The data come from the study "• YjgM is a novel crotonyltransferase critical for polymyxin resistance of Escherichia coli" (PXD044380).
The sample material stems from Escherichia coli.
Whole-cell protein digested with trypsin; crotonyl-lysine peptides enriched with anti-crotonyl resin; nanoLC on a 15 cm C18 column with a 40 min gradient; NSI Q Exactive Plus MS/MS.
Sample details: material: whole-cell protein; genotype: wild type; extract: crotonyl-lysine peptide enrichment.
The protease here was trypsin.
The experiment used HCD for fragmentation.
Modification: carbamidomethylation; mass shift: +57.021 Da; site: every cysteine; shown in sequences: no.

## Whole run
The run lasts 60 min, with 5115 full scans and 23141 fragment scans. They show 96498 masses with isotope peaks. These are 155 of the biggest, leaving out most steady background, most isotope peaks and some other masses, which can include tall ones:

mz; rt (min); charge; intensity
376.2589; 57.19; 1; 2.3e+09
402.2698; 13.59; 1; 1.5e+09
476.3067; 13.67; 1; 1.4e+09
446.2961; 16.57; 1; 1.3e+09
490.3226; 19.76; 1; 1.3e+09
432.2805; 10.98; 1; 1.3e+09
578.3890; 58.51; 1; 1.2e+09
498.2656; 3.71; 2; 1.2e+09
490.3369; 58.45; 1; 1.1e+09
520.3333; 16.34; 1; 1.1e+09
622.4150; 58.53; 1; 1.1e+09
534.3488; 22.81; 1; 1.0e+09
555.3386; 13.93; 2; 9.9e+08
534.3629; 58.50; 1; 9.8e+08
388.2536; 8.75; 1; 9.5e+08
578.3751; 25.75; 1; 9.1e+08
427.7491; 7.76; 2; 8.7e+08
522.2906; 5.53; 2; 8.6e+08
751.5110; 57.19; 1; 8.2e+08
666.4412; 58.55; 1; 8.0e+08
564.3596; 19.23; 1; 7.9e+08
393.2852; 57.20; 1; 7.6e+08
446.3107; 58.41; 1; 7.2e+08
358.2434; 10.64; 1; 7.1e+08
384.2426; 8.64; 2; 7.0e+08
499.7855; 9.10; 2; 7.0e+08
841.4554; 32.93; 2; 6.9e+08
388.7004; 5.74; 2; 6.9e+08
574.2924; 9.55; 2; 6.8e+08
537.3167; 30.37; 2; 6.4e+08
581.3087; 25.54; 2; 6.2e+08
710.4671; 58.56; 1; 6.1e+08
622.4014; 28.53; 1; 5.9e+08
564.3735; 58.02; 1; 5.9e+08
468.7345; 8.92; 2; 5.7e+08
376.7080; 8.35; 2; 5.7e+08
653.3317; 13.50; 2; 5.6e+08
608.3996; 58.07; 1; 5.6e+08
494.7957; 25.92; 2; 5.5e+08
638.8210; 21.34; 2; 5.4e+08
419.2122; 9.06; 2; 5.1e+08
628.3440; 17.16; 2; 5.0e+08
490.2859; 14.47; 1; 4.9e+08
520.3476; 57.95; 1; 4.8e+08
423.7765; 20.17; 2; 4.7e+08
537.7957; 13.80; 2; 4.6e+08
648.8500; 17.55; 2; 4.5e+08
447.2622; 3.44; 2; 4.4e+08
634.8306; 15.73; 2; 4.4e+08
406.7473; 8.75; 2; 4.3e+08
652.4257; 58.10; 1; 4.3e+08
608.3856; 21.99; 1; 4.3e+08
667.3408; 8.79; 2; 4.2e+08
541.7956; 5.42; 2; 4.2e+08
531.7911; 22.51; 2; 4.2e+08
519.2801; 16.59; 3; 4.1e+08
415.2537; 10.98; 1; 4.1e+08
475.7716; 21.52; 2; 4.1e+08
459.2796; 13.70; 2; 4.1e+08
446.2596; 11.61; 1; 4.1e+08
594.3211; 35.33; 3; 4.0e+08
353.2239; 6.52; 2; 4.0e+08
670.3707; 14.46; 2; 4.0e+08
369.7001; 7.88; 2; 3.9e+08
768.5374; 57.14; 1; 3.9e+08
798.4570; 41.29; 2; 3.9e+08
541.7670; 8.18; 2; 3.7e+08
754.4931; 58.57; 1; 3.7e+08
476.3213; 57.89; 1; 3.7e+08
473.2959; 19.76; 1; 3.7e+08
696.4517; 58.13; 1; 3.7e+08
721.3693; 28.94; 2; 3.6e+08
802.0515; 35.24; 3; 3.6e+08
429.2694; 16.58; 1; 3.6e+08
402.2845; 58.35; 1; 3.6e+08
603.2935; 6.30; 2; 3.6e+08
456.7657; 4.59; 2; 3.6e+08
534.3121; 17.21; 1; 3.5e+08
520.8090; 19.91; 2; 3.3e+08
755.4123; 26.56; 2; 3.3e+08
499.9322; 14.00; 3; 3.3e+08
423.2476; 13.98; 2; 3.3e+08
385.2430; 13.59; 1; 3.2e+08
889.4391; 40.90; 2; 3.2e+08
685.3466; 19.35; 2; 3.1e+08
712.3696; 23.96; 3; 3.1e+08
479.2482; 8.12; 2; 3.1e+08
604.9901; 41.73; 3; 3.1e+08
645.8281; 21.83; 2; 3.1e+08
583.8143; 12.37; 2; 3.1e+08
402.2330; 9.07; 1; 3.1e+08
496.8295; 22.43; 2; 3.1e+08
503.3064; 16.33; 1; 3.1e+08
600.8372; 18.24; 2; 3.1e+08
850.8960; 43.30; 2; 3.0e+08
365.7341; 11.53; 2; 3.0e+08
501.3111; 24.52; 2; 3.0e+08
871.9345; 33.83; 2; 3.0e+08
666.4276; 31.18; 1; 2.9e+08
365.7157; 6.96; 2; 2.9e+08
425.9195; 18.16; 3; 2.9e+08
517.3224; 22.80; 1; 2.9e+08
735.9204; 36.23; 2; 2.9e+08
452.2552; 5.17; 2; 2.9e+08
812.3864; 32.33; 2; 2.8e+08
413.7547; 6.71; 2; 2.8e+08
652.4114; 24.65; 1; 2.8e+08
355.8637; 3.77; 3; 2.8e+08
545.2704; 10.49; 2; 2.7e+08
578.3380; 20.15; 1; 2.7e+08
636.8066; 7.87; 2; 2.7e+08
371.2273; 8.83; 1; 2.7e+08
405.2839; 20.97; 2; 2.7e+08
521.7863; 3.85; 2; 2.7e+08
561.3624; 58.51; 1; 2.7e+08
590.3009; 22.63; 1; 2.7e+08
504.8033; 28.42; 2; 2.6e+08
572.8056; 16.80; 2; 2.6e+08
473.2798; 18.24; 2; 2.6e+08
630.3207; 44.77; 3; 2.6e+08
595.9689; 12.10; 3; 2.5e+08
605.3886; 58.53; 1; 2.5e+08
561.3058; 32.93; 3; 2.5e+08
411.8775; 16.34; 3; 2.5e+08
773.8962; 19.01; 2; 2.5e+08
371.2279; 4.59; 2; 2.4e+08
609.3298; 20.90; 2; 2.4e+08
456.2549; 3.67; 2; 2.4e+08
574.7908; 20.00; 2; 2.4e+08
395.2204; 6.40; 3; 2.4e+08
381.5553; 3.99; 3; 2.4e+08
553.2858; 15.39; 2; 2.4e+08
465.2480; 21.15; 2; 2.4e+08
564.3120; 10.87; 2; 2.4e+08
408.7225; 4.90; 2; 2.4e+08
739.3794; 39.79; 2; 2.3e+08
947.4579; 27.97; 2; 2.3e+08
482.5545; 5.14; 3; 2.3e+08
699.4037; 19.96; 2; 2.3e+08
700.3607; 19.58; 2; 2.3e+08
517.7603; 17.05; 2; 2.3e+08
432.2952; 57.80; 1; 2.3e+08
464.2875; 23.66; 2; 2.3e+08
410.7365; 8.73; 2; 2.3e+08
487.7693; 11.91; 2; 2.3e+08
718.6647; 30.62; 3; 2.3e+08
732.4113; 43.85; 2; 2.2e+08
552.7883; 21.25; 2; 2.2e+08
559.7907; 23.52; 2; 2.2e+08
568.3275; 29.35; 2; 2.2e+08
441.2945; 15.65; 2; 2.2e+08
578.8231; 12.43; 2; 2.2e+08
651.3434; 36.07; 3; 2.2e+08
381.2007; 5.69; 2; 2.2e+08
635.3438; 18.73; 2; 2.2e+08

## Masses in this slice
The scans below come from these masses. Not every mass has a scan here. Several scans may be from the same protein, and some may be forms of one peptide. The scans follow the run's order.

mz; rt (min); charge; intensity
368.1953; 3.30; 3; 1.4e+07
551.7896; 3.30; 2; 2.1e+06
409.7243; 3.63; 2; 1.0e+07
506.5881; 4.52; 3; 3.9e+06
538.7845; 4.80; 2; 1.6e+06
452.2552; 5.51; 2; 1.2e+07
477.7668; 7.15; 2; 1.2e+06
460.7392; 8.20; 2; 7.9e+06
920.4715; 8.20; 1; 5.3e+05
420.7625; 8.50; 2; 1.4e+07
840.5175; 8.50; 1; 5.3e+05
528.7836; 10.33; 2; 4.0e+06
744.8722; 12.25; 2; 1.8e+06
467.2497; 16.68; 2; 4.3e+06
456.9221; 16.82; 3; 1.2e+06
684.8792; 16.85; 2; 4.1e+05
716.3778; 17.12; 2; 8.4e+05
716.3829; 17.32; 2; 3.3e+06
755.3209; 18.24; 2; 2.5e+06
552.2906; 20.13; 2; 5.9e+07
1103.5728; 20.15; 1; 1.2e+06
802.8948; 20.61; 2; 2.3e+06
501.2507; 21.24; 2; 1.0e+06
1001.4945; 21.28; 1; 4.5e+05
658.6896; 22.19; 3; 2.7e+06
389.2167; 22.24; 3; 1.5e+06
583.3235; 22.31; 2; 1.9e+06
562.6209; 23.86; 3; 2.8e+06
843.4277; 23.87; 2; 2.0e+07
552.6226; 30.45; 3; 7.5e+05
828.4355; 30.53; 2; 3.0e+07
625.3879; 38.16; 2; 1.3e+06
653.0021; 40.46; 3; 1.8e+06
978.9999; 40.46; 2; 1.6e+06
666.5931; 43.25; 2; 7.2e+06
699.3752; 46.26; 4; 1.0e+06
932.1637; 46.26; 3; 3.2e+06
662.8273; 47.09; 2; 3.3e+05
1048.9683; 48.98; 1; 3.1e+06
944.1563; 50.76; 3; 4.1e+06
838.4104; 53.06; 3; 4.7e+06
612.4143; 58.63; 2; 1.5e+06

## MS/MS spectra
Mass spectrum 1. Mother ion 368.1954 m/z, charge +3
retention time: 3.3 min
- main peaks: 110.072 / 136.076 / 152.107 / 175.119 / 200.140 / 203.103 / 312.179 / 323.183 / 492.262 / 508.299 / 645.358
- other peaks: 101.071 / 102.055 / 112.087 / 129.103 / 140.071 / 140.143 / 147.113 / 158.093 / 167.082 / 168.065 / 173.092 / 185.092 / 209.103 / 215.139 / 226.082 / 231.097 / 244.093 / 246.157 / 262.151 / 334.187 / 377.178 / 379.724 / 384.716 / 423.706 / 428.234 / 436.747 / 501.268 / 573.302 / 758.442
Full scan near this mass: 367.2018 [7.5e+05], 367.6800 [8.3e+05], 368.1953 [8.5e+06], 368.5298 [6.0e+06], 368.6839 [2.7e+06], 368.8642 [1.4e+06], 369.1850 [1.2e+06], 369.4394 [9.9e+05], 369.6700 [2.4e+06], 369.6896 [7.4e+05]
Interpreted peaks: immonium E at 102.055 | immonium H at 110.072 | immonium R-NH3 at 112.087 | y1-NH3 at 158.093 | y1 at 175.119 | a2 at 203.103 | internal EN-H2O at 226.082 | b2 at 231.097 | internal EN at 244.093 | y2 at 312.179 | y4²⁺ at 323.183 | internal HK(+68.03) at 334.187 | y5²⁺ at 379.724 | y6-NH3²⁺ at 428.234 | y6²⁺ at 436.747 | y7-H2O²⁺ at 492.262 | y7²⁺ at 501.268 | y3 at 508.299 | y4 at 645.358 | y5 at 758.442
Best candidate: TENIHK(+68.03)HR
Certainty: 0.99
Protein: GMP synthase [glutamine-hydrolyzing] (guaA, P64295)

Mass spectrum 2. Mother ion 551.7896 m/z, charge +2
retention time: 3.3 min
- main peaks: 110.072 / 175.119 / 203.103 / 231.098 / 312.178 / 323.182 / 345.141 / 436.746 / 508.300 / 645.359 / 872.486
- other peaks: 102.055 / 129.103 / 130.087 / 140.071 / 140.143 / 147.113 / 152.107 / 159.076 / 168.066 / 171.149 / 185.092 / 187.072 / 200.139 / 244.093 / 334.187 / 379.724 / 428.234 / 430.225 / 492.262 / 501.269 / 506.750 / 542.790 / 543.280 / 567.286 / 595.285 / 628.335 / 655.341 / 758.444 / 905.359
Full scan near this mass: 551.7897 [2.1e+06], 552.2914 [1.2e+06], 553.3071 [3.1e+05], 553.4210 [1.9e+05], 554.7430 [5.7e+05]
The same neutral mass as scan 1, in a different charge state and at about the same time. Shared peaks include scan 1's y2, y3, y4, y4²⁺, y5, y5²⁺, y6²⁺ and y7²⁺.
Interpreted peaks: immonium E at 102.055 | immonium H at 110.072 | y1 at 175.119 | a2 at 203.103 | b2 at 231.098 | internal EN at 244.093 | y2 at 312.178 | y4²⁺ at 323.182 | internal HK(+68.03) at 334.187 | b3 at 345.141 | y5²⁺ at 379.724 | y6-NH3²⁺ at 428.234 | y6²⁺ at 436.746 | y7-H2O²⁺ at 492.262 | y7²⁺ at 501.269 | y3 at 508.300 | precursor-H2O²⁺ at 542.790 | precursor-NH3²⁺ at 543.280 | a5 at 567.286 | b5 at 595.285 | y4-NH3 at 628.335 | y4 at 645.359 | y5 at 758.444 | y6 at 872.486
Best candidate: TENIHK(+68.03)HR
Certainty: 0.99
Protein: GMP synthase [glutamine-hydrolyzing] (guaA, P64295)

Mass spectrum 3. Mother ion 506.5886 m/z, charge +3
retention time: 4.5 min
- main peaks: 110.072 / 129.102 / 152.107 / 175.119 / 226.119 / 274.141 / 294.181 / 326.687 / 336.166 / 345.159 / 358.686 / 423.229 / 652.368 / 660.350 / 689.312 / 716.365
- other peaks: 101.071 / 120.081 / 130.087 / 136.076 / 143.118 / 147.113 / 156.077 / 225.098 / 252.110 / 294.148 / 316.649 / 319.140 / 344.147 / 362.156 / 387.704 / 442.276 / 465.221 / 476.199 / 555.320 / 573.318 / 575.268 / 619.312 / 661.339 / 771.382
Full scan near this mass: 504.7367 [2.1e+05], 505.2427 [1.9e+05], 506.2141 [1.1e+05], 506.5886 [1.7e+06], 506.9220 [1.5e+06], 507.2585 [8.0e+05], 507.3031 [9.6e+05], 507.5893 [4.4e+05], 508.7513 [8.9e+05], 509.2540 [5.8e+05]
Interpreted peaks: immonium H at 110.072 | y1-H2O at 129.102 | y1-NH3 at 130.087 | y1 at 147.113 | b2 at 225.098 | y2 at 294.148 | b6²⁺ at 316.649 | y5-CH4SO²⁺ at 326.687 | b3-H2O at 344.147 | b7²⁺ at 345.159 | y5²⁺ at 358.686 | b3 at 362.156 | b4 at 476.199 | b5 at 575.268 | y4 at 619.312 | y5-CH4SO at 652.368 | b7 at 689.312 | y5 at 716.365
Best candidate: SHHNVGGLPK(+68.03)EM(+15.99)K
Certainty: 0.99
Protein: GMP synthase [glutamine-hydrolyzing] (guaA, P64295)

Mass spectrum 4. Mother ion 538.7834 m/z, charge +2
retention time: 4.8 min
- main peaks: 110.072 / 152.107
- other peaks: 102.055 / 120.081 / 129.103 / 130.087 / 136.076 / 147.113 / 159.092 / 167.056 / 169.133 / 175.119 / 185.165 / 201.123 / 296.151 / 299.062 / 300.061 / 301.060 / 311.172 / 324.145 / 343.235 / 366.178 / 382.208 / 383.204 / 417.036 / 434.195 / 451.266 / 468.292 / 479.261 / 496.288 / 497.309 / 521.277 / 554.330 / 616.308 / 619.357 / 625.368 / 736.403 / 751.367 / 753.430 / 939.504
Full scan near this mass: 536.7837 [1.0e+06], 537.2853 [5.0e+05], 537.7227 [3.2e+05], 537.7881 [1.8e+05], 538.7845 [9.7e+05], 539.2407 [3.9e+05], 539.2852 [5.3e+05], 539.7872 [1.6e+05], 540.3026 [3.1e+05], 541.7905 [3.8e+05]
Interpreted peaks: immonium H at 110.072 | y1-H2O at 129.103 | y1-NH3 at 130.087 | y1 at 147.113 | immonium W at 159.092 | a2 at 296.151 | b2 at 324.145 | y2 at 343.235 | b3-H2O at 434.195 | y4 at 497.309 | y5 at 554.330 | y6 at 625.368 | y7-NH3 at 736.403 | y7 at 753.430 | y8 at 939.504
Best candidate: HWQAGPGK(+68.03)K
Certainty: 0.99
Protein: Aldehyde reductase YahK (yahK, P75691)

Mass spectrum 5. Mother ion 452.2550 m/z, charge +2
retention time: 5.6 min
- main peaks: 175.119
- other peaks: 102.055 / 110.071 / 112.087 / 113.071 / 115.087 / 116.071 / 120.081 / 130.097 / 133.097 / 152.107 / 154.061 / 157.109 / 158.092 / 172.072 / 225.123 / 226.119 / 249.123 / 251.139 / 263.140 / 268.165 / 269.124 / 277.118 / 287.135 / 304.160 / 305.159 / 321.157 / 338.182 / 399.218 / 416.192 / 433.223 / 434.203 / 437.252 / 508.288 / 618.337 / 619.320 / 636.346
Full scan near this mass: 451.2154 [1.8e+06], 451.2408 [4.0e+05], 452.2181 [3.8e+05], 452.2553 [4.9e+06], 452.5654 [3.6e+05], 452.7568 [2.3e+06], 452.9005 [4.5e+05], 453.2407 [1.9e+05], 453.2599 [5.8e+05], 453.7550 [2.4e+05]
Interpreted peaks: immonium R-NH3 at 112.087 | y1-H2O at 157.109 | y1-NH3 at 158.092 | y1 at 175.119 | b2-NH3 at 251.139 | internal VY at 263.140 | b2 at 268.165 | y2-NH3 at 321.157 | y2 at 338.182 | y3 at 437.252 | y4 at 508.288 | y5-NH3 at 619.320 | y5 at 636.346
Best candidate: AK(+68.03)QAVYR
Certainty: 0.99
Protein: Protein ElaB (elaB, P0AEH7)

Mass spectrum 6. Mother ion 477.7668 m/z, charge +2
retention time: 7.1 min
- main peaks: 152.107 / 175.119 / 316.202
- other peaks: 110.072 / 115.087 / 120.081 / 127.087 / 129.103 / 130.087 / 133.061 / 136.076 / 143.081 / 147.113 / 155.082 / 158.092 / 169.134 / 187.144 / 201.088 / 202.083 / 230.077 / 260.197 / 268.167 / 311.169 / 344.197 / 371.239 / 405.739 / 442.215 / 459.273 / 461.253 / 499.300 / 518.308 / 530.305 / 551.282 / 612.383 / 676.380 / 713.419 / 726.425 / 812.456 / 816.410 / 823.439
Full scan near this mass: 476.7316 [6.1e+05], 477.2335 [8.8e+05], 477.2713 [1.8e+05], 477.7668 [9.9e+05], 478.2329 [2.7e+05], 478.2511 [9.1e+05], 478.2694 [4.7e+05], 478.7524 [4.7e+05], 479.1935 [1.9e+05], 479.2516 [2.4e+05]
Interpreted peaks: -
Best candidate: no confident match

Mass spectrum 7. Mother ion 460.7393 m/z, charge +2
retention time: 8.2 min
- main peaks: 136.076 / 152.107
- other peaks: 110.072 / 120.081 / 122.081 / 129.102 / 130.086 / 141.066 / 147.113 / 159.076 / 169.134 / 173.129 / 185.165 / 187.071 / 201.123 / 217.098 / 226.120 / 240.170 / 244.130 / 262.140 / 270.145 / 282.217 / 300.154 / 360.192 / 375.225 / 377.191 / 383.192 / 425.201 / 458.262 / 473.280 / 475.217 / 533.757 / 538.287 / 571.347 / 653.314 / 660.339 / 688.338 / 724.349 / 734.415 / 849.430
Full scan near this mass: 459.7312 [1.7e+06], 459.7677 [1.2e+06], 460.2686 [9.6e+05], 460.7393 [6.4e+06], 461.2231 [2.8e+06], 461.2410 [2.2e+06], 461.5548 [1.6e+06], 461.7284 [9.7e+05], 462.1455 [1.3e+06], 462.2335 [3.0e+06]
Interpreted peaks: y1-H2O at 129.102 | y1-NH3 at 130.086 | immonium Y at 136.076 | y1 at 147.113 | a1 at 169.134 | a2 at 240.170 | y2-H2O at 244.130 | y2 at 262.140 | internal ADL at 300.154 | b3 at 383.192 | y3 at 425.201 | y4 at 538.287 | y5 at 653.314 | y6 at 724.349
Best candidate: K(+68.03)ADLYDK
Certainty: 0.99
Protein: GMP synthase [glutamine-hydrolyzing] (guaA, P64295)

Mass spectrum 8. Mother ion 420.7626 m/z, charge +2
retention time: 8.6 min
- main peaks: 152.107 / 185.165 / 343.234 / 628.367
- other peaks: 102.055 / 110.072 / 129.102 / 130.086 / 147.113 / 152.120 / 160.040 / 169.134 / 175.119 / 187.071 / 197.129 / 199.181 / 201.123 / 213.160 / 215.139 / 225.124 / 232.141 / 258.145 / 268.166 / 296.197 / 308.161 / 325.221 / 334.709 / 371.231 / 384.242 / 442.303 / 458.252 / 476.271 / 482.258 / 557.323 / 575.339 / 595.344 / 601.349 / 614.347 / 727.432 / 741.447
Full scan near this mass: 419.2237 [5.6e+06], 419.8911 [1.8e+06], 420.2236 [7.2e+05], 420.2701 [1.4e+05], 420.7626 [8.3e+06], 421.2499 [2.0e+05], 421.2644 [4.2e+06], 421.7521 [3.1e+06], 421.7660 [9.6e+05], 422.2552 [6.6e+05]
Interpreted peaks: immonium E at 102.055 | y1-H2O at 129.102 | y1-NH3 at 130.086 | y1 at 147.113 | a2 at 185.165 | internal GE at 187.071 | b2 at 213.160 | internal VK(+68.03) at 296.197 | y2-H2O at 325.221 | y2 at 343.234 | y6²⁺ at 371.231 | y3 at 442.303 | internal GEVK(+68.03) at 482.258 | y5 at 628.367 | y6 at 741.447
Best candidate: VLGEVK(+68.03)K
Certainty: 0.90
Protein: GMP synthase [glutamine-hydrolyzing] (guaA, P64295)

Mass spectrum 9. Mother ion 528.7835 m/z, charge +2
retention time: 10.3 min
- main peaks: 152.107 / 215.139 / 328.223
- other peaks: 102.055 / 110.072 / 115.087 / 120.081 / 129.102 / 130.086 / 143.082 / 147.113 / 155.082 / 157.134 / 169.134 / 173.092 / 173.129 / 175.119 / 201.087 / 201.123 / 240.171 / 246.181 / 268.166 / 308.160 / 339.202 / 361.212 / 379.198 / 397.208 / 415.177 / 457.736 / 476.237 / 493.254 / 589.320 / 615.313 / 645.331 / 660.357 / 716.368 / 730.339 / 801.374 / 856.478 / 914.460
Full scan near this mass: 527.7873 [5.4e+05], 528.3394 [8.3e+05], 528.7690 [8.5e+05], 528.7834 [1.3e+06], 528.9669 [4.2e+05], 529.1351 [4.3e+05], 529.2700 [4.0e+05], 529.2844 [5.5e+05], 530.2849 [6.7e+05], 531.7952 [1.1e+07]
Interpreted peaks: immonium E at 102.055 | y1-H2O at 129.102 | y1-NH3 at 130.086 | y1 at 147.113 | a2 at 173.092 | b2 at 201.087 | y2 at 246.181 | y3 at 361.212 | b3-H2O at 379.198 | b3 at 397.208 | y4 at 476.237 | y5 at 589.320 | y6 at 660.357 | y7 at 856.478
Best candidate: AEK(+68.03)ALDDVK
Certainty: 0.99
Protein: Protein ElaB (elaB, P0AEH7)

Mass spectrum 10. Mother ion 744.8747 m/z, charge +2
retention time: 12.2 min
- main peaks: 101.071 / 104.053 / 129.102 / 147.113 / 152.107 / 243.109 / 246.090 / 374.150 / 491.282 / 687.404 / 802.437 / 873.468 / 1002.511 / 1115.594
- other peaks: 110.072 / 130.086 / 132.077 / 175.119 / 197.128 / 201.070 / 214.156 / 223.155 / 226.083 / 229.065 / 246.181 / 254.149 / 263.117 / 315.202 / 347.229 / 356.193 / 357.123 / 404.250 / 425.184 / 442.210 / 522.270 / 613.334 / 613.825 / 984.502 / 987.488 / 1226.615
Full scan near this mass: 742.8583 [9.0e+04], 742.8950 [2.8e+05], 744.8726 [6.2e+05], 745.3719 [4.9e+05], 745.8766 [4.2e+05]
Interpreted peaks: immonium Q at 101.071 | immonium M at 104.053 | y1-H2O at 129.102 | y1-NH3 at 130.086 | y1 at 147.113 | b2-NH3 at 229.065 | internal NQ at 243.109 | b2 at 246.090 | y2 at 246.181 | y3 at 347.229 | internal NQI at 356.193 | b3-NH3 at 357.123 | b3 at 374.150 | y4 at 404.250 | y5 at 491.282 | y6 at 687.404 | y7 at 802.437 | y8 at 873.468 | y9-H2O at 984.502 | y9 at 1002.511 | y10 at 1115.594
Best candidate: MNQIEADK(+68.03)SGTVK
Certainty: 0.90
Protein: Biotin carboxyl carrier protein of acetyl-CoA carboxylase (accB, P0ABE0)

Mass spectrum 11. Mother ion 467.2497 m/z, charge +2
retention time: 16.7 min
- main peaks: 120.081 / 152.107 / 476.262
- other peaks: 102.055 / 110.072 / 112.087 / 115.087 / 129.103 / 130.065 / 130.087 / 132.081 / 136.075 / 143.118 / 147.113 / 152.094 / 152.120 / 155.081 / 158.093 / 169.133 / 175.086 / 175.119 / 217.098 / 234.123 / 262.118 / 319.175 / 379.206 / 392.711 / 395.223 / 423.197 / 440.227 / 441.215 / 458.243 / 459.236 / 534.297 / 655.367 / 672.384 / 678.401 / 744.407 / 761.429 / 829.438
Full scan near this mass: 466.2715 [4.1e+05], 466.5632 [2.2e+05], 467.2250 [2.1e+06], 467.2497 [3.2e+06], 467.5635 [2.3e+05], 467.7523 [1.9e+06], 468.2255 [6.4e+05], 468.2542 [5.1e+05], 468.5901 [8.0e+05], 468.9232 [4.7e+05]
Interpreted peaks: immonium R-NH3 at 112.087 | immonium F at 120.081 | internal PG at 155.081 | y1-NH3 at 158.093 | y1 at 175.119 | a2 at 234.123 | b2 at 262.118 | y3 at 379.206 | b3-H2O at 440.227 | b3-NH3 at 441.215 | b3 at 458.243 | y4-NH3 at 459.236 | y4 at 476.262 | y5 at 672.384
Best candidate: NFK(+68.03)PGFR
Certainty: 0.98
Protein: 2-hydroxy-3-oxopropionate reductase (garR, P0ABQ2)

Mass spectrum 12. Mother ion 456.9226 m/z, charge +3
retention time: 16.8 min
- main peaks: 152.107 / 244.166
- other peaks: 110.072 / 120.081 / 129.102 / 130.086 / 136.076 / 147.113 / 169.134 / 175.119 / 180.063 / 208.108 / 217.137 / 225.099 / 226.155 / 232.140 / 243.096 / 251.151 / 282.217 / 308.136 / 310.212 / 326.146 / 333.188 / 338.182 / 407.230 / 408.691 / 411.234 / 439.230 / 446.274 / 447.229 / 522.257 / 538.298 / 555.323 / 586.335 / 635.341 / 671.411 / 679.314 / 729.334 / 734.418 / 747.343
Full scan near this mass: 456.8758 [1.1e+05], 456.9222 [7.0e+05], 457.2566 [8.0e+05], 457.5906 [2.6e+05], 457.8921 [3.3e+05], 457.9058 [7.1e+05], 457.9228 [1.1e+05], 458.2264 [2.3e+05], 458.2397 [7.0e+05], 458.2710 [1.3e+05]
Interpreted peaks: immonium H at 110.072 | y1-H2O at 129.102 | y1-NH3 at 130.086 | immonium Y at 136.076 | y1 at 147.113 | y2-H2O at 226.155 | y2 at 244.166 | b3-H2O at 308.136 | b3 at 326.146 | internal SHL at 338.182 | y3 at 407.230 | a4 at 411.234 | b4 at 439.230 | y4 at 522.257 | b5 at 538.298 | y5 at 635.341 | b6 at 734.418
Best candidate: TSHLVK(+68.03)IDYPK
Certainty: 0.99
Protein: Uncharacterized oxidoreductase YhhX (yhhX, P46853)

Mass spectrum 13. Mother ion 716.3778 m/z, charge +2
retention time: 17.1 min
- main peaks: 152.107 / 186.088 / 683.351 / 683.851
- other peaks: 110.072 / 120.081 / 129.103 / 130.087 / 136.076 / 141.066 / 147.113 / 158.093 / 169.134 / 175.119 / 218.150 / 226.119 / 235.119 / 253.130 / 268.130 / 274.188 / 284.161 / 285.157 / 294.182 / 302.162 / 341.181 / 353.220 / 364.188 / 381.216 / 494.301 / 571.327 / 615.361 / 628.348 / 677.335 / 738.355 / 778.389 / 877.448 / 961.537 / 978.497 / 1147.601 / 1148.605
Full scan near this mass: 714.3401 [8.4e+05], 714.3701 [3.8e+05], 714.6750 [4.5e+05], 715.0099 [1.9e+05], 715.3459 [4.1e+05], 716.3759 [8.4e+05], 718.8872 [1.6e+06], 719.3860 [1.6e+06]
Interpreted peaks: immonium Y at 136.076 | y1-NH3 at 158.093 | y1 at 175.119 | b2 at 284.161 | b3 at 341.181 | y5 at 677.335 | y6 at 778.389 | y7 at 877.448 | y8 at 978.497 | y10 at 1148.605
Best candidate: SK(+68.03)GLTVTPYQNR
Certainty: 0.90
Protein: Uncharacterized oxidoreductase YhhX (yhhX, P46853)

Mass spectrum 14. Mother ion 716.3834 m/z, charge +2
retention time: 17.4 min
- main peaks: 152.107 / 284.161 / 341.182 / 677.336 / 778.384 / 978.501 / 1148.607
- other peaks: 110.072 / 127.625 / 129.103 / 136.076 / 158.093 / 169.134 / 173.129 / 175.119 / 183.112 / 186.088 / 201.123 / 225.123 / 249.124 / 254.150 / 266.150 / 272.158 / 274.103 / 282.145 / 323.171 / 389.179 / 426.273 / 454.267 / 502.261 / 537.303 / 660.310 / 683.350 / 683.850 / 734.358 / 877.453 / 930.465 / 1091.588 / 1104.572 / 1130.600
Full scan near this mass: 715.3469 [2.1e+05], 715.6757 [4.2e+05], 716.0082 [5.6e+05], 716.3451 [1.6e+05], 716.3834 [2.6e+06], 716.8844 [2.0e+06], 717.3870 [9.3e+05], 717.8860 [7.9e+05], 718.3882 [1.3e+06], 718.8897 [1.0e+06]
Same precursor as scan 13 and at about the same time. Shared peaks include that scan's b2, b3, y1, y5, y6, y7, y8 and y10.
Interpreted peaks: immonium Y at 136.076 | y1-NH3 at 158.093 | internal TV-CO at 173.129 | y1 at 175.119 | internal TV-H2O at 183.112 | internal TV at 201.123 | internal K(+68.03)G at 254.150 | b2-H2O at 266.150 | internal GLT at 272.158 | b2 at 284.161 | b3-H2O at 323.171 | b3 at 341.182 | a4 at 426.273 | b4 at 454.267 | b5-H2O at 537.303 | y5-NH3 at 660.310 | y5 at 677.336 | y6 at 778.384 | y7 at 877.453 | y8 at 978.501 | y9 at 1091.588 | y10-H2O at 1130.600 | y10 at 1148.607
Best candidate: SK(+68.03)GLTVTPYQNR
Certainty: 0.99
Protein: Uncharacterized oxidoreductase YhhX (yhhX, P46853)

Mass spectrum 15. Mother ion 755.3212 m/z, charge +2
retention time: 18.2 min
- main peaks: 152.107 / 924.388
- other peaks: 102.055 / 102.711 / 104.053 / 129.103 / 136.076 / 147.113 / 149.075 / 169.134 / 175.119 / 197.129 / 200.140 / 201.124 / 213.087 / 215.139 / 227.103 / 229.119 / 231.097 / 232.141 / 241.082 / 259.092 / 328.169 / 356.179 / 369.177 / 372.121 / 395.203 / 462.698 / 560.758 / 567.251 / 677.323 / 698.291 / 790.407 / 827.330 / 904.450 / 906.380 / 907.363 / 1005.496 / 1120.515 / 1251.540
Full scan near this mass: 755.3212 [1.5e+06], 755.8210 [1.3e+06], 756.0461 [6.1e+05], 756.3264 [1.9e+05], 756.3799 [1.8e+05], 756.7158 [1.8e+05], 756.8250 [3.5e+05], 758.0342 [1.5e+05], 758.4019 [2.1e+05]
Interpreted peaks: a1 at 102.055 | immonium M at 104.053 | immonium Y at 136.076 | y1 at 175.119 | internal PE at 227.103 | a2 at 231.097 | y2 at 232.141 | b2-H2O at 241.082 | b2 at 259.092 | internal MK(+68.03) at 328.169 | b3-H2O at 372.121 | y3 at 395.203 | y8²⁺ at 462.698 | y9²⁺ at 560.758 | y5 at 567.251 | y6 at 698.291 | y7 at 827.330 | y8-H2O at 906.380 | y8-NH3 at 907.363 | y8 at 924.388 | y9 at 1120.515 | y10 at 1251.540
Best candidate: EEMK(+68.03)PEMGDYGR
Certainty: 0.99
Protein: Uncharacterized oxidoreductase YhhX (yhhX, P46853)

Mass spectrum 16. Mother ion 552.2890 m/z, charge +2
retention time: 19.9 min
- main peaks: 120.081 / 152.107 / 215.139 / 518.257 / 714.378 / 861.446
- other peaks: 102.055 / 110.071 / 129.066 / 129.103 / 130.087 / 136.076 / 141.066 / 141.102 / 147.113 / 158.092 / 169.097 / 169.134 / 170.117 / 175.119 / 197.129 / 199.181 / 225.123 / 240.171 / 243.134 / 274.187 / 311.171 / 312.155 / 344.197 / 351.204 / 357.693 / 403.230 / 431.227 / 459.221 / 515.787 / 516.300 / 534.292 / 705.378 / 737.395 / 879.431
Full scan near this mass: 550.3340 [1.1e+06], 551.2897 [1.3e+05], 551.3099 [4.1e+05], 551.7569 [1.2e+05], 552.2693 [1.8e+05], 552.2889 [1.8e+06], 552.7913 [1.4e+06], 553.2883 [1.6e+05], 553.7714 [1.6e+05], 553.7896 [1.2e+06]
Interpreted peaks: a1 at 102.055 | immonium F at 120.081 | y1-NH3 at 158.092 | y1 at 175.119 | a2 at 215.139 | b2-H2O at 225.123 | b2 at 243.134 | y2 at 274.187 | internal K(+68.03)D at 312.155 | internal FK(+68.03) at 344.197 | y5²⁺ at 357.693 | y3 at 403.230 | y6²⁺ at 431.227 | internal FK(+68.03)D at 459.221 | y4 at 518.257 | y5 at 714.378 | y6 at 861.446
Best candidate: ELFK(+68.03)DEVR
Certainty: 0.99
Protein: GMP synthase [glutamine-hydrolyzing] (guaA, P64295)

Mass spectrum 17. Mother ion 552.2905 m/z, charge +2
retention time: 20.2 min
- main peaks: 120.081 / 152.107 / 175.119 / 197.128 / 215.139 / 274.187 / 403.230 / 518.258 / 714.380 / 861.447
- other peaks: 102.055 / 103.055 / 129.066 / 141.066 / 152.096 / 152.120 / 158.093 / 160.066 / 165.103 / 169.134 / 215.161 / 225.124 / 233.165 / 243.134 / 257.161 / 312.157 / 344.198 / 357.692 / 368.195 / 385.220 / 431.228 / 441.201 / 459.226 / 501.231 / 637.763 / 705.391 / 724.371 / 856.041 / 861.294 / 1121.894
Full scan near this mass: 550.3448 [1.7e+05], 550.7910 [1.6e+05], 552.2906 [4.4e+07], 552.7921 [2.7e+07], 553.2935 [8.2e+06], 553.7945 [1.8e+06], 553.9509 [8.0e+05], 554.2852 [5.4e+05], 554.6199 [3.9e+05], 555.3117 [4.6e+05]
Same precursor as scan 16 and at about the same time. The peaks in common include scan 16's y1, y2, y3, y4, y5, y5²⁺, y6 and y6²⁺.
Interpreted peaks: a1 at 102.055 | immonium F at 120.081 | y1-NH3 at 158.093 | y1 at 175.119 | a2 at 215.139 | b2-H2O at 225.124 | b2 at 243.134 | y2-NH3 at 257.161 | y2 at 274.187 | internal K(+68.03)D at 312.157 | internal FK(+68.03) at 344.198 | y5²⁺ at 357.692 | y3-H2O at 385.220 | y3 at 403.230 | y6²⁺ at 431.228 | internal K(+68.03)DE at 441.201 | internal FK(+68.03)D at 459.226 | y4-NH3 at 501.231 | y4 at 518.258 | y5 at 714.380 | y6 at 861.447
Best candidate: ELFK(+68.03)DEVR
Certainty: 0.99
Protein: GMP synthase [glutamine-hydrolyzing] (guaA, P64295)

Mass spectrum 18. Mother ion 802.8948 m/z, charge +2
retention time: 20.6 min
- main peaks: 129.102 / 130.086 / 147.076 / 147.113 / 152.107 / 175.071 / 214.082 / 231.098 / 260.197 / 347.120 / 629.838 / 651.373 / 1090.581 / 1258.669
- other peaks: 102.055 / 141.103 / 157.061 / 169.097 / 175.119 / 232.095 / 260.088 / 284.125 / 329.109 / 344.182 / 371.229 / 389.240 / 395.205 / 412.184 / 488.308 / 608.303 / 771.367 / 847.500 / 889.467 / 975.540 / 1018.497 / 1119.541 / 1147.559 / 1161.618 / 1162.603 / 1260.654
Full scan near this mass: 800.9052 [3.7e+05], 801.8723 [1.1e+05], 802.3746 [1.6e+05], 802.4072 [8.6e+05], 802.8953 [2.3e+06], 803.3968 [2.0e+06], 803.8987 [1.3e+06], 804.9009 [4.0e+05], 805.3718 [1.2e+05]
Interpreted peaks: immonium E at 102.055 | y1-H2O at 129.102 | y1-NH3 at 130.086 | internal PA-CO at 141.103 | a2 at 147.076 | y1 at 147.113 | b2-H2O at 157.061 | internal PA at 169.097 | b2 at 175.071 | b3-H2O at 214.082 | b3 at 232.095 | internal SGD at 260.088 | y2 at 260.197 | internal DPA at 284.125 | b4-H2O at 329.109 | b4 at 347.120 | y3-H2O at 371.229 | y3 at 389.240 | internal PADQ at 412.184 | y4 at 488.308 | internal PADQK(+68.03) at 608.303 | y10²⁺ at 629.838 | y5 at 651.373 | internal PADQK(+68.03)Y at 771.367 | y6 at 847.500 | y8 at 1090.581 | y9 at 1161.618 | y10 at 1258.669
Best candidate: SSGDPADQK(+68.03)YVELK
Certainty: 0.99
Protein: Protein ElaB (elaB, P0AEH7)

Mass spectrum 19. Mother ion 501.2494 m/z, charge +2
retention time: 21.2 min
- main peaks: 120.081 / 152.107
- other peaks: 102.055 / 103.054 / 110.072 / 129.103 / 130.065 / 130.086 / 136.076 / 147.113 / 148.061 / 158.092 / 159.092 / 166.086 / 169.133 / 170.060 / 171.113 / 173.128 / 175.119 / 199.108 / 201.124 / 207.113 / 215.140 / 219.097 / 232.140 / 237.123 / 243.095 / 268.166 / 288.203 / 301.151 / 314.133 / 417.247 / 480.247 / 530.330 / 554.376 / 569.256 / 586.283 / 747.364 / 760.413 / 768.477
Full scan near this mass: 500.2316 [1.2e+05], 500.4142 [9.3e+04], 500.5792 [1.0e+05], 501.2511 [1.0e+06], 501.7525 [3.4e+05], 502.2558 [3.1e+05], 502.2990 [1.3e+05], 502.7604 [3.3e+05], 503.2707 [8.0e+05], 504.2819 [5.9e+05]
Interpreted peaks: immonium F at 120.081 | y1 at 166.086 | a2 at 171.113 | b2 at 199.108 | y2 at 237.123 | y5-H2O²⁺ at 301.151 | internal PDAK(+68.03) at 480.247 | b6 at 569.256 | b7-H2O at 747.364
Best candidate: TPSPDAK(+68.03)AF
Certainty: 0.90
Protein: Biotin carboxyl carrier protein of acetyl-CoA carboxylase (accB, P0ABE0)

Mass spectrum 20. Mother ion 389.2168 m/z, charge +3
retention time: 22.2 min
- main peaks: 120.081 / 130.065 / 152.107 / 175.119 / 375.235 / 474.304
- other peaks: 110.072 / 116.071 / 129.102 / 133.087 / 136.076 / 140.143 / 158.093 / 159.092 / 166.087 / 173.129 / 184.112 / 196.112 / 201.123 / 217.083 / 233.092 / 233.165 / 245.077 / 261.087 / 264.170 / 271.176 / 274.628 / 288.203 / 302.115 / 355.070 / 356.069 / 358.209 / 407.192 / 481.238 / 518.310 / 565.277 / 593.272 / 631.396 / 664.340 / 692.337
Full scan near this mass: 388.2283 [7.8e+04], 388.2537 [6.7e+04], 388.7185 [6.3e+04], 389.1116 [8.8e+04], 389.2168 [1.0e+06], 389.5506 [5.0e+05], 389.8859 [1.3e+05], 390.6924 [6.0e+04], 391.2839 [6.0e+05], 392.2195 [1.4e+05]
Interpreted peaks: immonium Y at 136.076 | y1-NH3 at 158.093 | immonium W at 159.092 | internal SL-CO at 173.129 | y1 at 175.119 | internal SL at 201.123 | a2 at 264.170 | y2-NH3 at 271.176 | y2 at 288.203 | internal DW at 302.115 | y3-NH3 at 358.209 | y3 at 375.235 | b3 at 407.192 | y4 at 474.304 | a4 at 565.277 | b4 at 593.272 | a5 at 664.340 | b5 at 692.337
Best candidate: KYDWVVSLR
Certainty: 0.99
Protein: GMP synthase [glutamine-hydrolyzing] (guaA, P64295)

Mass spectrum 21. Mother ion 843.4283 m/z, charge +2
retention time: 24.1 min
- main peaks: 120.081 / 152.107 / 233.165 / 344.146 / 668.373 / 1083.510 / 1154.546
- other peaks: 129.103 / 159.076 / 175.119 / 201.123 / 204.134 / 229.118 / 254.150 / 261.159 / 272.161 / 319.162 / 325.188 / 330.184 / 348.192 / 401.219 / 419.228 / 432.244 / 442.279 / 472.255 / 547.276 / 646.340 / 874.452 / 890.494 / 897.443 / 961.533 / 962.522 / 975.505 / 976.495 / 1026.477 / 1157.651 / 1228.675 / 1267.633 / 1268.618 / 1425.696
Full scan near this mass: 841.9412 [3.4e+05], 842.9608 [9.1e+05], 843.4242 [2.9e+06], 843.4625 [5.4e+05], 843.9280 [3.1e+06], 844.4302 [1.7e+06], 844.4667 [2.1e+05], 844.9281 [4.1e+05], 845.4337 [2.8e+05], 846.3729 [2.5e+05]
Interpreted peaks: immonium F at 120.081 | internal SA at 159.076 | y1 at 175.119 | internal LS at 201.123 | a2 at 233.165 | internal LSA-H2O at 254.150 | b2 at 261.159 | internal LSA at 272.161 | b3-H2O at 330.184 | b3 at 348.192 | b4-H2O at 401.219 | b4 at 419.228 | y3 at 442.279 | y5 at 668.373 | y7 at 897.443 | y8 at 1026.477 | y9 at 1083.510 | y10 at 1154.546 | y11 at 1267.633 | y13 at 1425.696
Best candidate: FLSALAGENDPEAK(+68.03)R
Certainty: 0.99
Protein: GMP synthase [glutamine-hydrolyzing] (guaA, P64295)

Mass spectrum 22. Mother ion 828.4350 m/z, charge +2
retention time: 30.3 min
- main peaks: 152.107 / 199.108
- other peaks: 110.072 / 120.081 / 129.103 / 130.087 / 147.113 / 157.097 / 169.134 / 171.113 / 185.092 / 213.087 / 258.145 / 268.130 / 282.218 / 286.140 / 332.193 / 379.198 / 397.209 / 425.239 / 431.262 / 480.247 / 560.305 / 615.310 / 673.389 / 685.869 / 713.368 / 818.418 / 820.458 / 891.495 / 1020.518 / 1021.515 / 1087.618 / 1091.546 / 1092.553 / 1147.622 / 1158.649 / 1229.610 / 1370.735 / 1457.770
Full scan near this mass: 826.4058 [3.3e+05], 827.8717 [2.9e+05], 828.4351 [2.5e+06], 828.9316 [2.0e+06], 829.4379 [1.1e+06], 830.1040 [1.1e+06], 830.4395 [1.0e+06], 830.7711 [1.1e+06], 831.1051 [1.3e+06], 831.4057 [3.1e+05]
Against scan 19, the neutral mass is about 654.37 Da heavier. Shared peaks include that scan's b2. Moved by the same mass: scan 19's y1 to 820.458 (y7 here), y2 to 891.495 (y8 here).
Interpreted peaks: immonium F at 120.081 | y1-H2O at 129.103 | y1-NH3 at 130.087 | y1 at 147.113 | internal VG at 157.097 | a2 at 171.113 | internal PS at 185.092 | b2 at 199.108 | internal PD at 213.087 | a3 at 258.145 | b3-H2O at 268.130 | b3 at 286.140 | y3 at 332.193 | y4 at 431.262 | internal PDAK(+68.03) at 480.247 | y5 at 560.305 | y6 at 673.389 | y12²⁺ at 685.869 | y7 at 820.458 | y8 at 891.495 | y9 at 1087.618 | y10 at 1158.649 | y12 at 1370.735 | y13 at 1457.770
Best candidate: TPSPDAK(+68.03)AFIEVGQK
Certainty: 0.99
Protein: Biotin carboxyl carrier protein of acetyl-CoA carboxylase (accB, P0ABE0)

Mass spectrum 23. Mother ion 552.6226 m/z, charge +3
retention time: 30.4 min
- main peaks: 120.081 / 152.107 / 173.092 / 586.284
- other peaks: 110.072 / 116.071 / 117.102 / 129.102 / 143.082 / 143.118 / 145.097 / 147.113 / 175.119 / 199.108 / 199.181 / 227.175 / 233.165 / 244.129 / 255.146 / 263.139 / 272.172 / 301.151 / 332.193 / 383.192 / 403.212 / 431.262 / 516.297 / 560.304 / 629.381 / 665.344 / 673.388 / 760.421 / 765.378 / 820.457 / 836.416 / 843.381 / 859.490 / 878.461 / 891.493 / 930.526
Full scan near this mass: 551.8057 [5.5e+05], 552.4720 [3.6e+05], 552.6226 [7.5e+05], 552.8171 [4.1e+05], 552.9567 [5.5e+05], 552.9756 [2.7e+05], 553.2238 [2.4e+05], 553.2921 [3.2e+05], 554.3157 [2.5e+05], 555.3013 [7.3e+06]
The same neutral mass as scan 22, at another charge and at about the same time. The peaks in common include that scan's b2, y1, y3, y4, y5, y6, y7 and y8.
Interpreted peaks: immonium F at 120.081 | y1-H2O at 129.102 | y1 at 147.113 | b2 at 199.108 | y3 at 332.193 | b4 at 383.192 | y4 at 431.262 | y5 at 560.304 | y6 at 673.388 | b7 at 765.378 | y7 at 820.457 | b8 at 836.416 | y8 at 891.493
Best candidate: TPSPDAK(+68.03)AFIEVGQK
Certainty: 0.90
Protein: Biotin carboxyl carrier protein of acetyl-CoA carboxylase (accB, P0ABE0)
Looks chimeric with: TAAVMLLMPR, 2+, precursor 551.81. Ions: b2 at 173.092 | y1 at 175.119 | b3 at 244.129 | y2 at 272.172 | y3 at 403.212 | y4 at 516.297 | y5 at 629.381 | y6 at 760.421 | y7 at 859.490 | y8 at 930.526

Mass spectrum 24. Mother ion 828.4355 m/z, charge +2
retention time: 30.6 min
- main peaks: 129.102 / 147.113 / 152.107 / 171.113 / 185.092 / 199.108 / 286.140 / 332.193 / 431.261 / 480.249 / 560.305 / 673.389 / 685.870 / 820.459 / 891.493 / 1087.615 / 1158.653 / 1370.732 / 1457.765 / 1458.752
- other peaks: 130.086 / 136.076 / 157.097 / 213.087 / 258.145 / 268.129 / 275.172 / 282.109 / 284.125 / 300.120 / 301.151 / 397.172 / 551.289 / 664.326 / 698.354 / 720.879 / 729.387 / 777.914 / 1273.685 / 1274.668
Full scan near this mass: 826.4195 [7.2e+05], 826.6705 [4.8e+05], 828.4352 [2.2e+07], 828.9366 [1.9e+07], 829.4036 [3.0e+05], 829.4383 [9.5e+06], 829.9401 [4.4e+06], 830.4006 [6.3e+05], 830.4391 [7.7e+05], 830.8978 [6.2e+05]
Same precursor as scan 22 and at about the same time. Recurring here: that scan's y6, y7, y8, y9, y10, y12, y12²⁺ and y13.
Interpreted peaks: y1-H2O at 129.102 | y1-NH3 at 130.086 | y1 at 147.113 | internal VG at 157.097 | a2 at 171.113 | internal PS at 185.092 | b2 at 199.108 | internal PD at 213.087 | a3 at 258.145 | b3-H2O at 268.129 | y2 at 275.172 | internal SPD-H2O at 282.109 | internal PDA at 284.125 | b3 at 286.140 | internal SPD at 300.120 | y3 at 332.193 | internal PSPD at 397.172 | y4 at 431.261 | internal PDAK(+68.03) at 480.249 | y5 at 560.305 | internal PSPDAK(+68.03) at 664.326 | y6 at 673.389 | y12²⁺ at 685.870 | internal PDAK(+68.03)AF at 698.354 | y13-NH3²⁺ at 720.879 | y13²⁺ at 729.387 | y14²⁺ at 777.914 | y7 at 820.459 | y8 at 891.493 | y9 at 1087.615 | y10 at 1158.653 | y11 at 1273.685 | y12 at 1370.732 | y13 at 1457.765
Best candidate: TPSPDAK(+68.03)AFIEVGQK
Certainty: 0.99
Protein: Biotin carboxyl carrier protein of acetyl-CoA carboxylase (accB, P0ABE0)

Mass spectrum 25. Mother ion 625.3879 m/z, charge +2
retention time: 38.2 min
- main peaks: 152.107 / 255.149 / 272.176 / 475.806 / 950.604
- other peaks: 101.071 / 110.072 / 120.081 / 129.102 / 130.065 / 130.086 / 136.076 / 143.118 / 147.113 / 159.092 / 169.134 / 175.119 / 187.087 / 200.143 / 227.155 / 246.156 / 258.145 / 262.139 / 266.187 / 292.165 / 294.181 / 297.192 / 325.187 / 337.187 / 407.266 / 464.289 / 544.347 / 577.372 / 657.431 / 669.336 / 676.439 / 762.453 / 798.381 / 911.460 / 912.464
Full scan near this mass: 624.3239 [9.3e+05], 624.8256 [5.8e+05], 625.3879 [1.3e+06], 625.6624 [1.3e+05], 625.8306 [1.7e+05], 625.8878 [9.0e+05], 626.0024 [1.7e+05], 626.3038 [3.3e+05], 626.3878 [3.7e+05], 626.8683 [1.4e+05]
Interpreted peaks: immonium Q at 101.071 | y1-H2O at 129.102 | y1-NH3 at 130.086 | y1 at 147.113 | immonium W at 159.092 | y2-NH3 at 258.145 | a2 at 272.176 | internal LPK(+68.03) at 407.266 | internal PK(+68.03)LG at 464.289 | y8²⁺ at 475.806 | y5 at 544.347 | internal PK(+68.03)LGI at 577.372 | y6 at 657.431 | internal PK(+68.03)LGIV at 676.439 | y8 at 950.604
Best candidate: WLPK(+68.03)LGIVQK
Certainty: 0.90
Protein: Protein NrfD (nrfD, P32709)

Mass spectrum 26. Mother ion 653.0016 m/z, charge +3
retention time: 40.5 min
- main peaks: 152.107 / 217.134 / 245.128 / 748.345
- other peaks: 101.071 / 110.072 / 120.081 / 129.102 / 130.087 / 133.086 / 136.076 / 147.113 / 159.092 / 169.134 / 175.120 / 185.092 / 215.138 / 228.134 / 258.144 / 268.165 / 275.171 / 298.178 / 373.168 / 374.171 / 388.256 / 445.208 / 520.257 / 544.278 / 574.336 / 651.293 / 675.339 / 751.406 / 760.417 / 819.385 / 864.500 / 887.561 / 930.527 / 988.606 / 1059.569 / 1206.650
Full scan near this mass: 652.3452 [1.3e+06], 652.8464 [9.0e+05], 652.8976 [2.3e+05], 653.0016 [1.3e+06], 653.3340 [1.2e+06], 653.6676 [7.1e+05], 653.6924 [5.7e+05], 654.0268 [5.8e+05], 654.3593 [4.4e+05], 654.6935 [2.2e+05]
Interpreted peaks: y1 at 175.120 | b3 at 228.134 | y4 at 520.257 | b7 at 544.278 | y5 at 651.293 | y6 at 748.345 | y7 at 819.385
Best candidate: GGLAGSTVLDAK(+68.03)APMVMDR
Certainty: 0.90
Protein: 2-hydroxy-3-oxopropionate reductase (garR, P0ABQ2)

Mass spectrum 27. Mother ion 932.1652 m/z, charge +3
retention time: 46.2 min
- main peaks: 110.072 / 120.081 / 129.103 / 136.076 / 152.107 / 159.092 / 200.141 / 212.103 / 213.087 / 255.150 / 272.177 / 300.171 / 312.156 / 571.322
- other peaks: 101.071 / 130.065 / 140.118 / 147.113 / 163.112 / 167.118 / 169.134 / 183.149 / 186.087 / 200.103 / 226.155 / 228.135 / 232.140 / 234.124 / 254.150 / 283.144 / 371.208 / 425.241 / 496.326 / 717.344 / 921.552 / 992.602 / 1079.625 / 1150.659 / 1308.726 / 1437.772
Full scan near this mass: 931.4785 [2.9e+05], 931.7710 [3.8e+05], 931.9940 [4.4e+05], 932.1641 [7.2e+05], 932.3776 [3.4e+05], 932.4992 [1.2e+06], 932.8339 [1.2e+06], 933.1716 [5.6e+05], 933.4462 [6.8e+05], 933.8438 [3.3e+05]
Interpreted peaks: immonium Q at 101.071 | immonium H at 110.072 | y1-H2O at 129.103 | immonium Y at 136.076 | y1 at 147.113 | immonium W at 159.092 | a2 at 272.177 | b2 at 300.171 | internal PDV at 312.156 | b3 at 371.208 | internal PDVI at 425.241 | y4 at 496.326 | y8 at 921.552 | y10 at 1079.625 | y11 at 1150.659 | y13 at 1308.726 | y14 at 1437.772
Best candidate: WLAQGTIYPDVIESAASATGK(+68.03)AHVIK
Certainty: 0.90
Protein: GMP synthase [glutamine-hydrolyzing] (guaA, P64295)

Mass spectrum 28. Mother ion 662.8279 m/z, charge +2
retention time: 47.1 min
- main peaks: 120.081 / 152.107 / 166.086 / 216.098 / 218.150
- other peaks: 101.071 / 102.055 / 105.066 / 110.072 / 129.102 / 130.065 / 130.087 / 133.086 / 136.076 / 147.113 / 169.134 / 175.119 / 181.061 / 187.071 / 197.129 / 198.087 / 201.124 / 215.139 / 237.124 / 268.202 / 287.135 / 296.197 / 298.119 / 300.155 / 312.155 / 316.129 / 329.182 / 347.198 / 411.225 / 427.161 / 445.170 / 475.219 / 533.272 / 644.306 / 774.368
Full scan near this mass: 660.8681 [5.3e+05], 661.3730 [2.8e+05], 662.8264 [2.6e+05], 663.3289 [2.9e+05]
Interpreted peaks: immonium Q at 101.071 | immonium F at 120.081 | immonium Y at 136.076 | y1 at 166.086 | b2 at 187.071 | y2 at 237.124 | internal SQA at 287.135 | b3 at 300.155 | internal DK(+68.03)V at 411.225 | internal YDK(+68.03) at 475.219 | y5-H2O at 533.272 | b6 at 774.368
Best candidate: ADLYDK(+68.03)VSQAF
Certainty: 0.90
Protein: GMP synthase [glutamine-hydrolyzing] (guaA, P64295)

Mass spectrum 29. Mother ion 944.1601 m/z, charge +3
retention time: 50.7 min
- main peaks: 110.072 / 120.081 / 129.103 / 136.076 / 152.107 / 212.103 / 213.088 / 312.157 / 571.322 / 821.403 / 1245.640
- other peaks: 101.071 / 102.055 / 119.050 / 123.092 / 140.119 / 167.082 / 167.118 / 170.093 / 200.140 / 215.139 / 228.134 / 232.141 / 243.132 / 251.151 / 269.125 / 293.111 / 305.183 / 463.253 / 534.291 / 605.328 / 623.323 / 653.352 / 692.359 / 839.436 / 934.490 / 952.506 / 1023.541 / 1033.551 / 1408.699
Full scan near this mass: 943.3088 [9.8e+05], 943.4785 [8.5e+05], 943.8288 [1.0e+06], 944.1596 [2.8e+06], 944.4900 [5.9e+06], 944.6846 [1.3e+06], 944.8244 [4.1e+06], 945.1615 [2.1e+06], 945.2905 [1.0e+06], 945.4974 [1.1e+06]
Interpreted peaks: immonium Q at 101.071 | immonium E at 102.055 | y1-H2O at 129.103 | immonium Y at 136.076 | internal PD at 213.088 | a2 at 215.139 | b2 at 243.132 | y3 at 305.183 | internal PDV at 312.157 | y5 at 463.253 | y6 at 534.291 | y7 at 605.328 | y13²⁺ at 623.323 | b5 at 653.352 | y8 at 692.359 | y9 at 821.403 | b6 at 839.436 | y10 at 934.490 | b7 at 952.506 | b8 at 1023.541 | y11 at 1033.551 | y13 at 1245.640 | y14 at 1408.699
Best candidate: LEDVK(+68.03)WLAQGTIYPDVIESAASATGK
Certainty: 0.99
Protein: GMP synthase [glutamine-hydrolyzing] (guaA, P64295)

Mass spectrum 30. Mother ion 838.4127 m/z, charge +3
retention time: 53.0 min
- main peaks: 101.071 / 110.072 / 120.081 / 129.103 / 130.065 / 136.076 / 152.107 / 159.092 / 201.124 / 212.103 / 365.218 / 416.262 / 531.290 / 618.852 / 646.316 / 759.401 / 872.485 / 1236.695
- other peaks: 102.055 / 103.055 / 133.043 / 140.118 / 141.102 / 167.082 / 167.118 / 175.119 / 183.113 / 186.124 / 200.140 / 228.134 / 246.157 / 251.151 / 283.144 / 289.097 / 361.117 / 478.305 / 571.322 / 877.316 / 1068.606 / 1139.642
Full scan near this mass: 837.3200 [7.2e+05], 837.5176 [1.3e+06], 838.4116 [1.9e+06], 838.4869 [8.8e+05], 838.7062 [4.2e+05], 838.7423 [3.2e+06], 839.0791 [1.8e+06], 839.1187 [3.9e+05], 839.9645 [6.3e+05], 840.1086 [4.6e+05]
Interpreted peaks: immonium Q at 101.071 | immonium E at 102.055 | immonium C(cam) at 133.043 | immonium W at 159.092 | y1 at 175.119 | a2 at 201.124 | y2 at 246.157 | internal CEA at 361.117 | internal PAK(+68.03) at 365.218 | y4 at 416.262 | internal PAK(+68.03)I at 478.305 | y5 at 531.290 | y11²⁺ at 618.852 | y6 at 646.316 | y7 at 759.401 | y8 at 872.485 | b7 at 877.316 | y9 at 1068.606 | y10 at 1139.642 | y11 at 1236.695
Best candidate: DICQCEALWTPAK(+68.03)IIDDAVAR
Certainty: 0.99
Protein: GMP synthase [glutamine-hydrolyzing] (guaA, P64295)

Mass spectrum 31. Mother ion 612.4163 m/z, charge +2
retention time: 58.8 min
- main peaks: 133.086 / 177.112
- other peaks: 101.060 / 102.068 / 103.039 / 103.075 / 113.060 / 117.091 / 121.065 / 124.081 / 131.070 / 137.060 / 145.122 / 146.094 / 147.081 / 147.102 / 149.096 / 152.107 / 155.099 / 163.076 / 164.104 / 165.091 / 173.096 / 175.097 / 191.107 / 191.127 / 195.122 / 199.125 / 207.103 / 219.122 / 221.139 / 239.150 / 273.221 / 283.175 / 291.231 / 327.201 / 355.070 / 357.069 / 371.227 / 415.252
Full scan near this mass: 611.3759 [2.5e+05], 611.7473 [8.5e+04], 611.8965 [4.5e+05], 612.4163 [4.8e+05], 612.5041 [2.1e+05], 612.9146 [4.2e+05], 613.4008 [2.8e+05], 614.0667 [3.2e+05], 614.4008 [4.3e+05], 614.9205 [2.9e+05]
Interpreted peaks: -
Best candidate: no confident match

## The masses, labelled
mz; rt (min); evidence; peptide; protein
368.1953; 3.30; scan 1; TENIHK(+68.03)HR; guaA
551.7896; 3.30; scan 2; TENIHK(+68.03)HR; guaA
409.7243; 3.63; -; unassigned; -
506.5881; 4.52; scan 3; SHHNVGGLPK(+68.03)EM(+15.99)K; guaA
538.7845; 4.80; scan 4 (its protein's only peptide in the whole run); HWQAGPGK(+68.03)K; yahK (rests on one peptide)
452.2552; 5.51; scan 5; AK(+68.03)QAVYR; elaB
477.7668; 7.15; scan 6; unassigned; -
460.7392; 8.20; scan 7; K(+68.03)ADLYDK; guaA
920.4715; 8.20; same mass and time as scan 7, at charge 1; K(+68.03)ADLYDK; guaA
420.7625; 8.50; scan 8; VLGEVK(+68.03)K; guaA
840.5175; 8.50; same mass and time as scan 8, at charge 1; VLGEVK(+68.03)K; guaA
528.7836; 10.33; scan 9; AEK(+68.03)ALDDVK; elaB
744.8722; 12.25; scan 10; MNQIEADK(+68.03)SGTVK; accB
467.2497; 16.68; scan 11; NFK(+68.03)PGFR; garR
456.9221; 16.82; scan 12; TSHLVK(+68.03)IDYPK; yhhX
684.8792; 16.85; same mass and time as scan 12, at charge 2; TSHLVK(+68.03)IDYPK; yhhX
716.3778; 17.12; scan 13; SK(+68.03)GLTVTPYQNR; yhhX
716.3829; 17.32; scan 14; SK(+68.03)GLTVTPYQNR; yhhX
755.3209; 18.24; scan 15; EEMK(+68.03)PEMGDYGR; yhhX
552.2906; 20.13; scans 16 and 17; ELFK(+68.03)DEVR; guaA
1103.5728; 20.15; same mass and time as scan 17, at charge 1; ELFK(+68.03)DEVR; guaA
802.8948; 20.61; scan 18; SSGDPADQK(+68.03)YVELK; elaB
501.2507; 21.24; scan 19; TPSPDAK(+68.03)AF; accB
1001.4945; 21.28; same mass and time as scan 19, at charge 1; TPSPDAK(+68.03)AF; accB
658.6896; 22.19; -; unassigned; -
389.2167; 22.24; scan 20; KYDWVVSLR; guaA
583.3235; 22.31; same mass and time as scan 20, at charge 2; KYDWVVSLR; guaA
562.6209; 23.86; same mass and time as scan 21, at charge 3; FLSALAGENDPEAK(+68.03)R; guaA
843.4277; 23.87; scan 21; FLSALAGENDPEAK(+68.03)R; guaA
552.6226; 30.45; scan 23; TPSPDAK(+68.03)AFIEVGQK; accB
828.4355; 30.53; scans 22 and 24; TPSPDAK(+68.03)AFIEVGQK; accB
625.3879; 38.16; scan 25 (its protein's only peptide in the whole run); WLPK(+68.03)LGIVQK; nrfD (rests on one peptide)
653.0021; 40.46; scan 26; GGLAGSTVLDAK(+68.03)APMVMDR; garR
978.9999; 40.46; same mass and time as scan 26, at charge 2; GGLAGSTVLDAK(+68.03)APMVMDR; garR
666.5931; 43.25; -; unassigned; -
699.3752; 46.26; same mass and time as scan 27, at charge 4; WLAQGTIYPDVIESAASATGK(+68.03)AHVIK; guaA
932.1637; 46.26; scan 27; WLAQGTIYPDVIESAASATGK(+68.03)AHVIK; guaA
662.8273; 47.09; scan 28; ADLYDK(+68.03)VSQAF; guaA
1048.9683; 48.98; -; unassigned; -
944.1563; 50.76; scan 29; LEDVK(+68.03)WLAQGTIYPDVIESAASATGK; guaA
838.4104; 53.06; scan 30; DICQCEALWTPAK(+68.03)IIDDAVAR; guaA
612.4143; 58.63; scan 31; unassigned; -

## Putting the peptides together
- Scans 1, 2, 3, 7, 8, 16, 17, 20, 21, 27, 28, 29 and 30: 11 peptides of GMP synthase [glutamine-hydrolyzing] (guaA, P64295). These scans cover residues 2-9, 200-220, 294-308, 326-369, 378-385, 412-418, 437-448 and 465-473 of its 525 residues.
- Scans 5, 9 and 18: 3 peptides of Protein ElaB (elaB, P0AEH7). These scans cover residues 27-40, 43-51 and 65-71 of its 101 residues.
- Scans 10, 19, 22, 23 and 24: 3 peptides of Biotin carboxyl carrier protein of acetyl-CoA carboxylase (accB, P0ABE0). These scans cover residues 94-108 and 124-136 of its 156 residues.
- Scans 11 and 26: 2 peptides of 2-hydroxy-3-oxopropionate reductase (garR, P0ABQ2). These scans cover residues 207-232 of its 294 residues.
- Scans 12, 13, 14 and 15: 3 peptides of Uncharacterized oxidoreductase YhhX (yhhX, P46853). These scans cover residues 114-125, 225-235 and 289-300 of its 345 residues.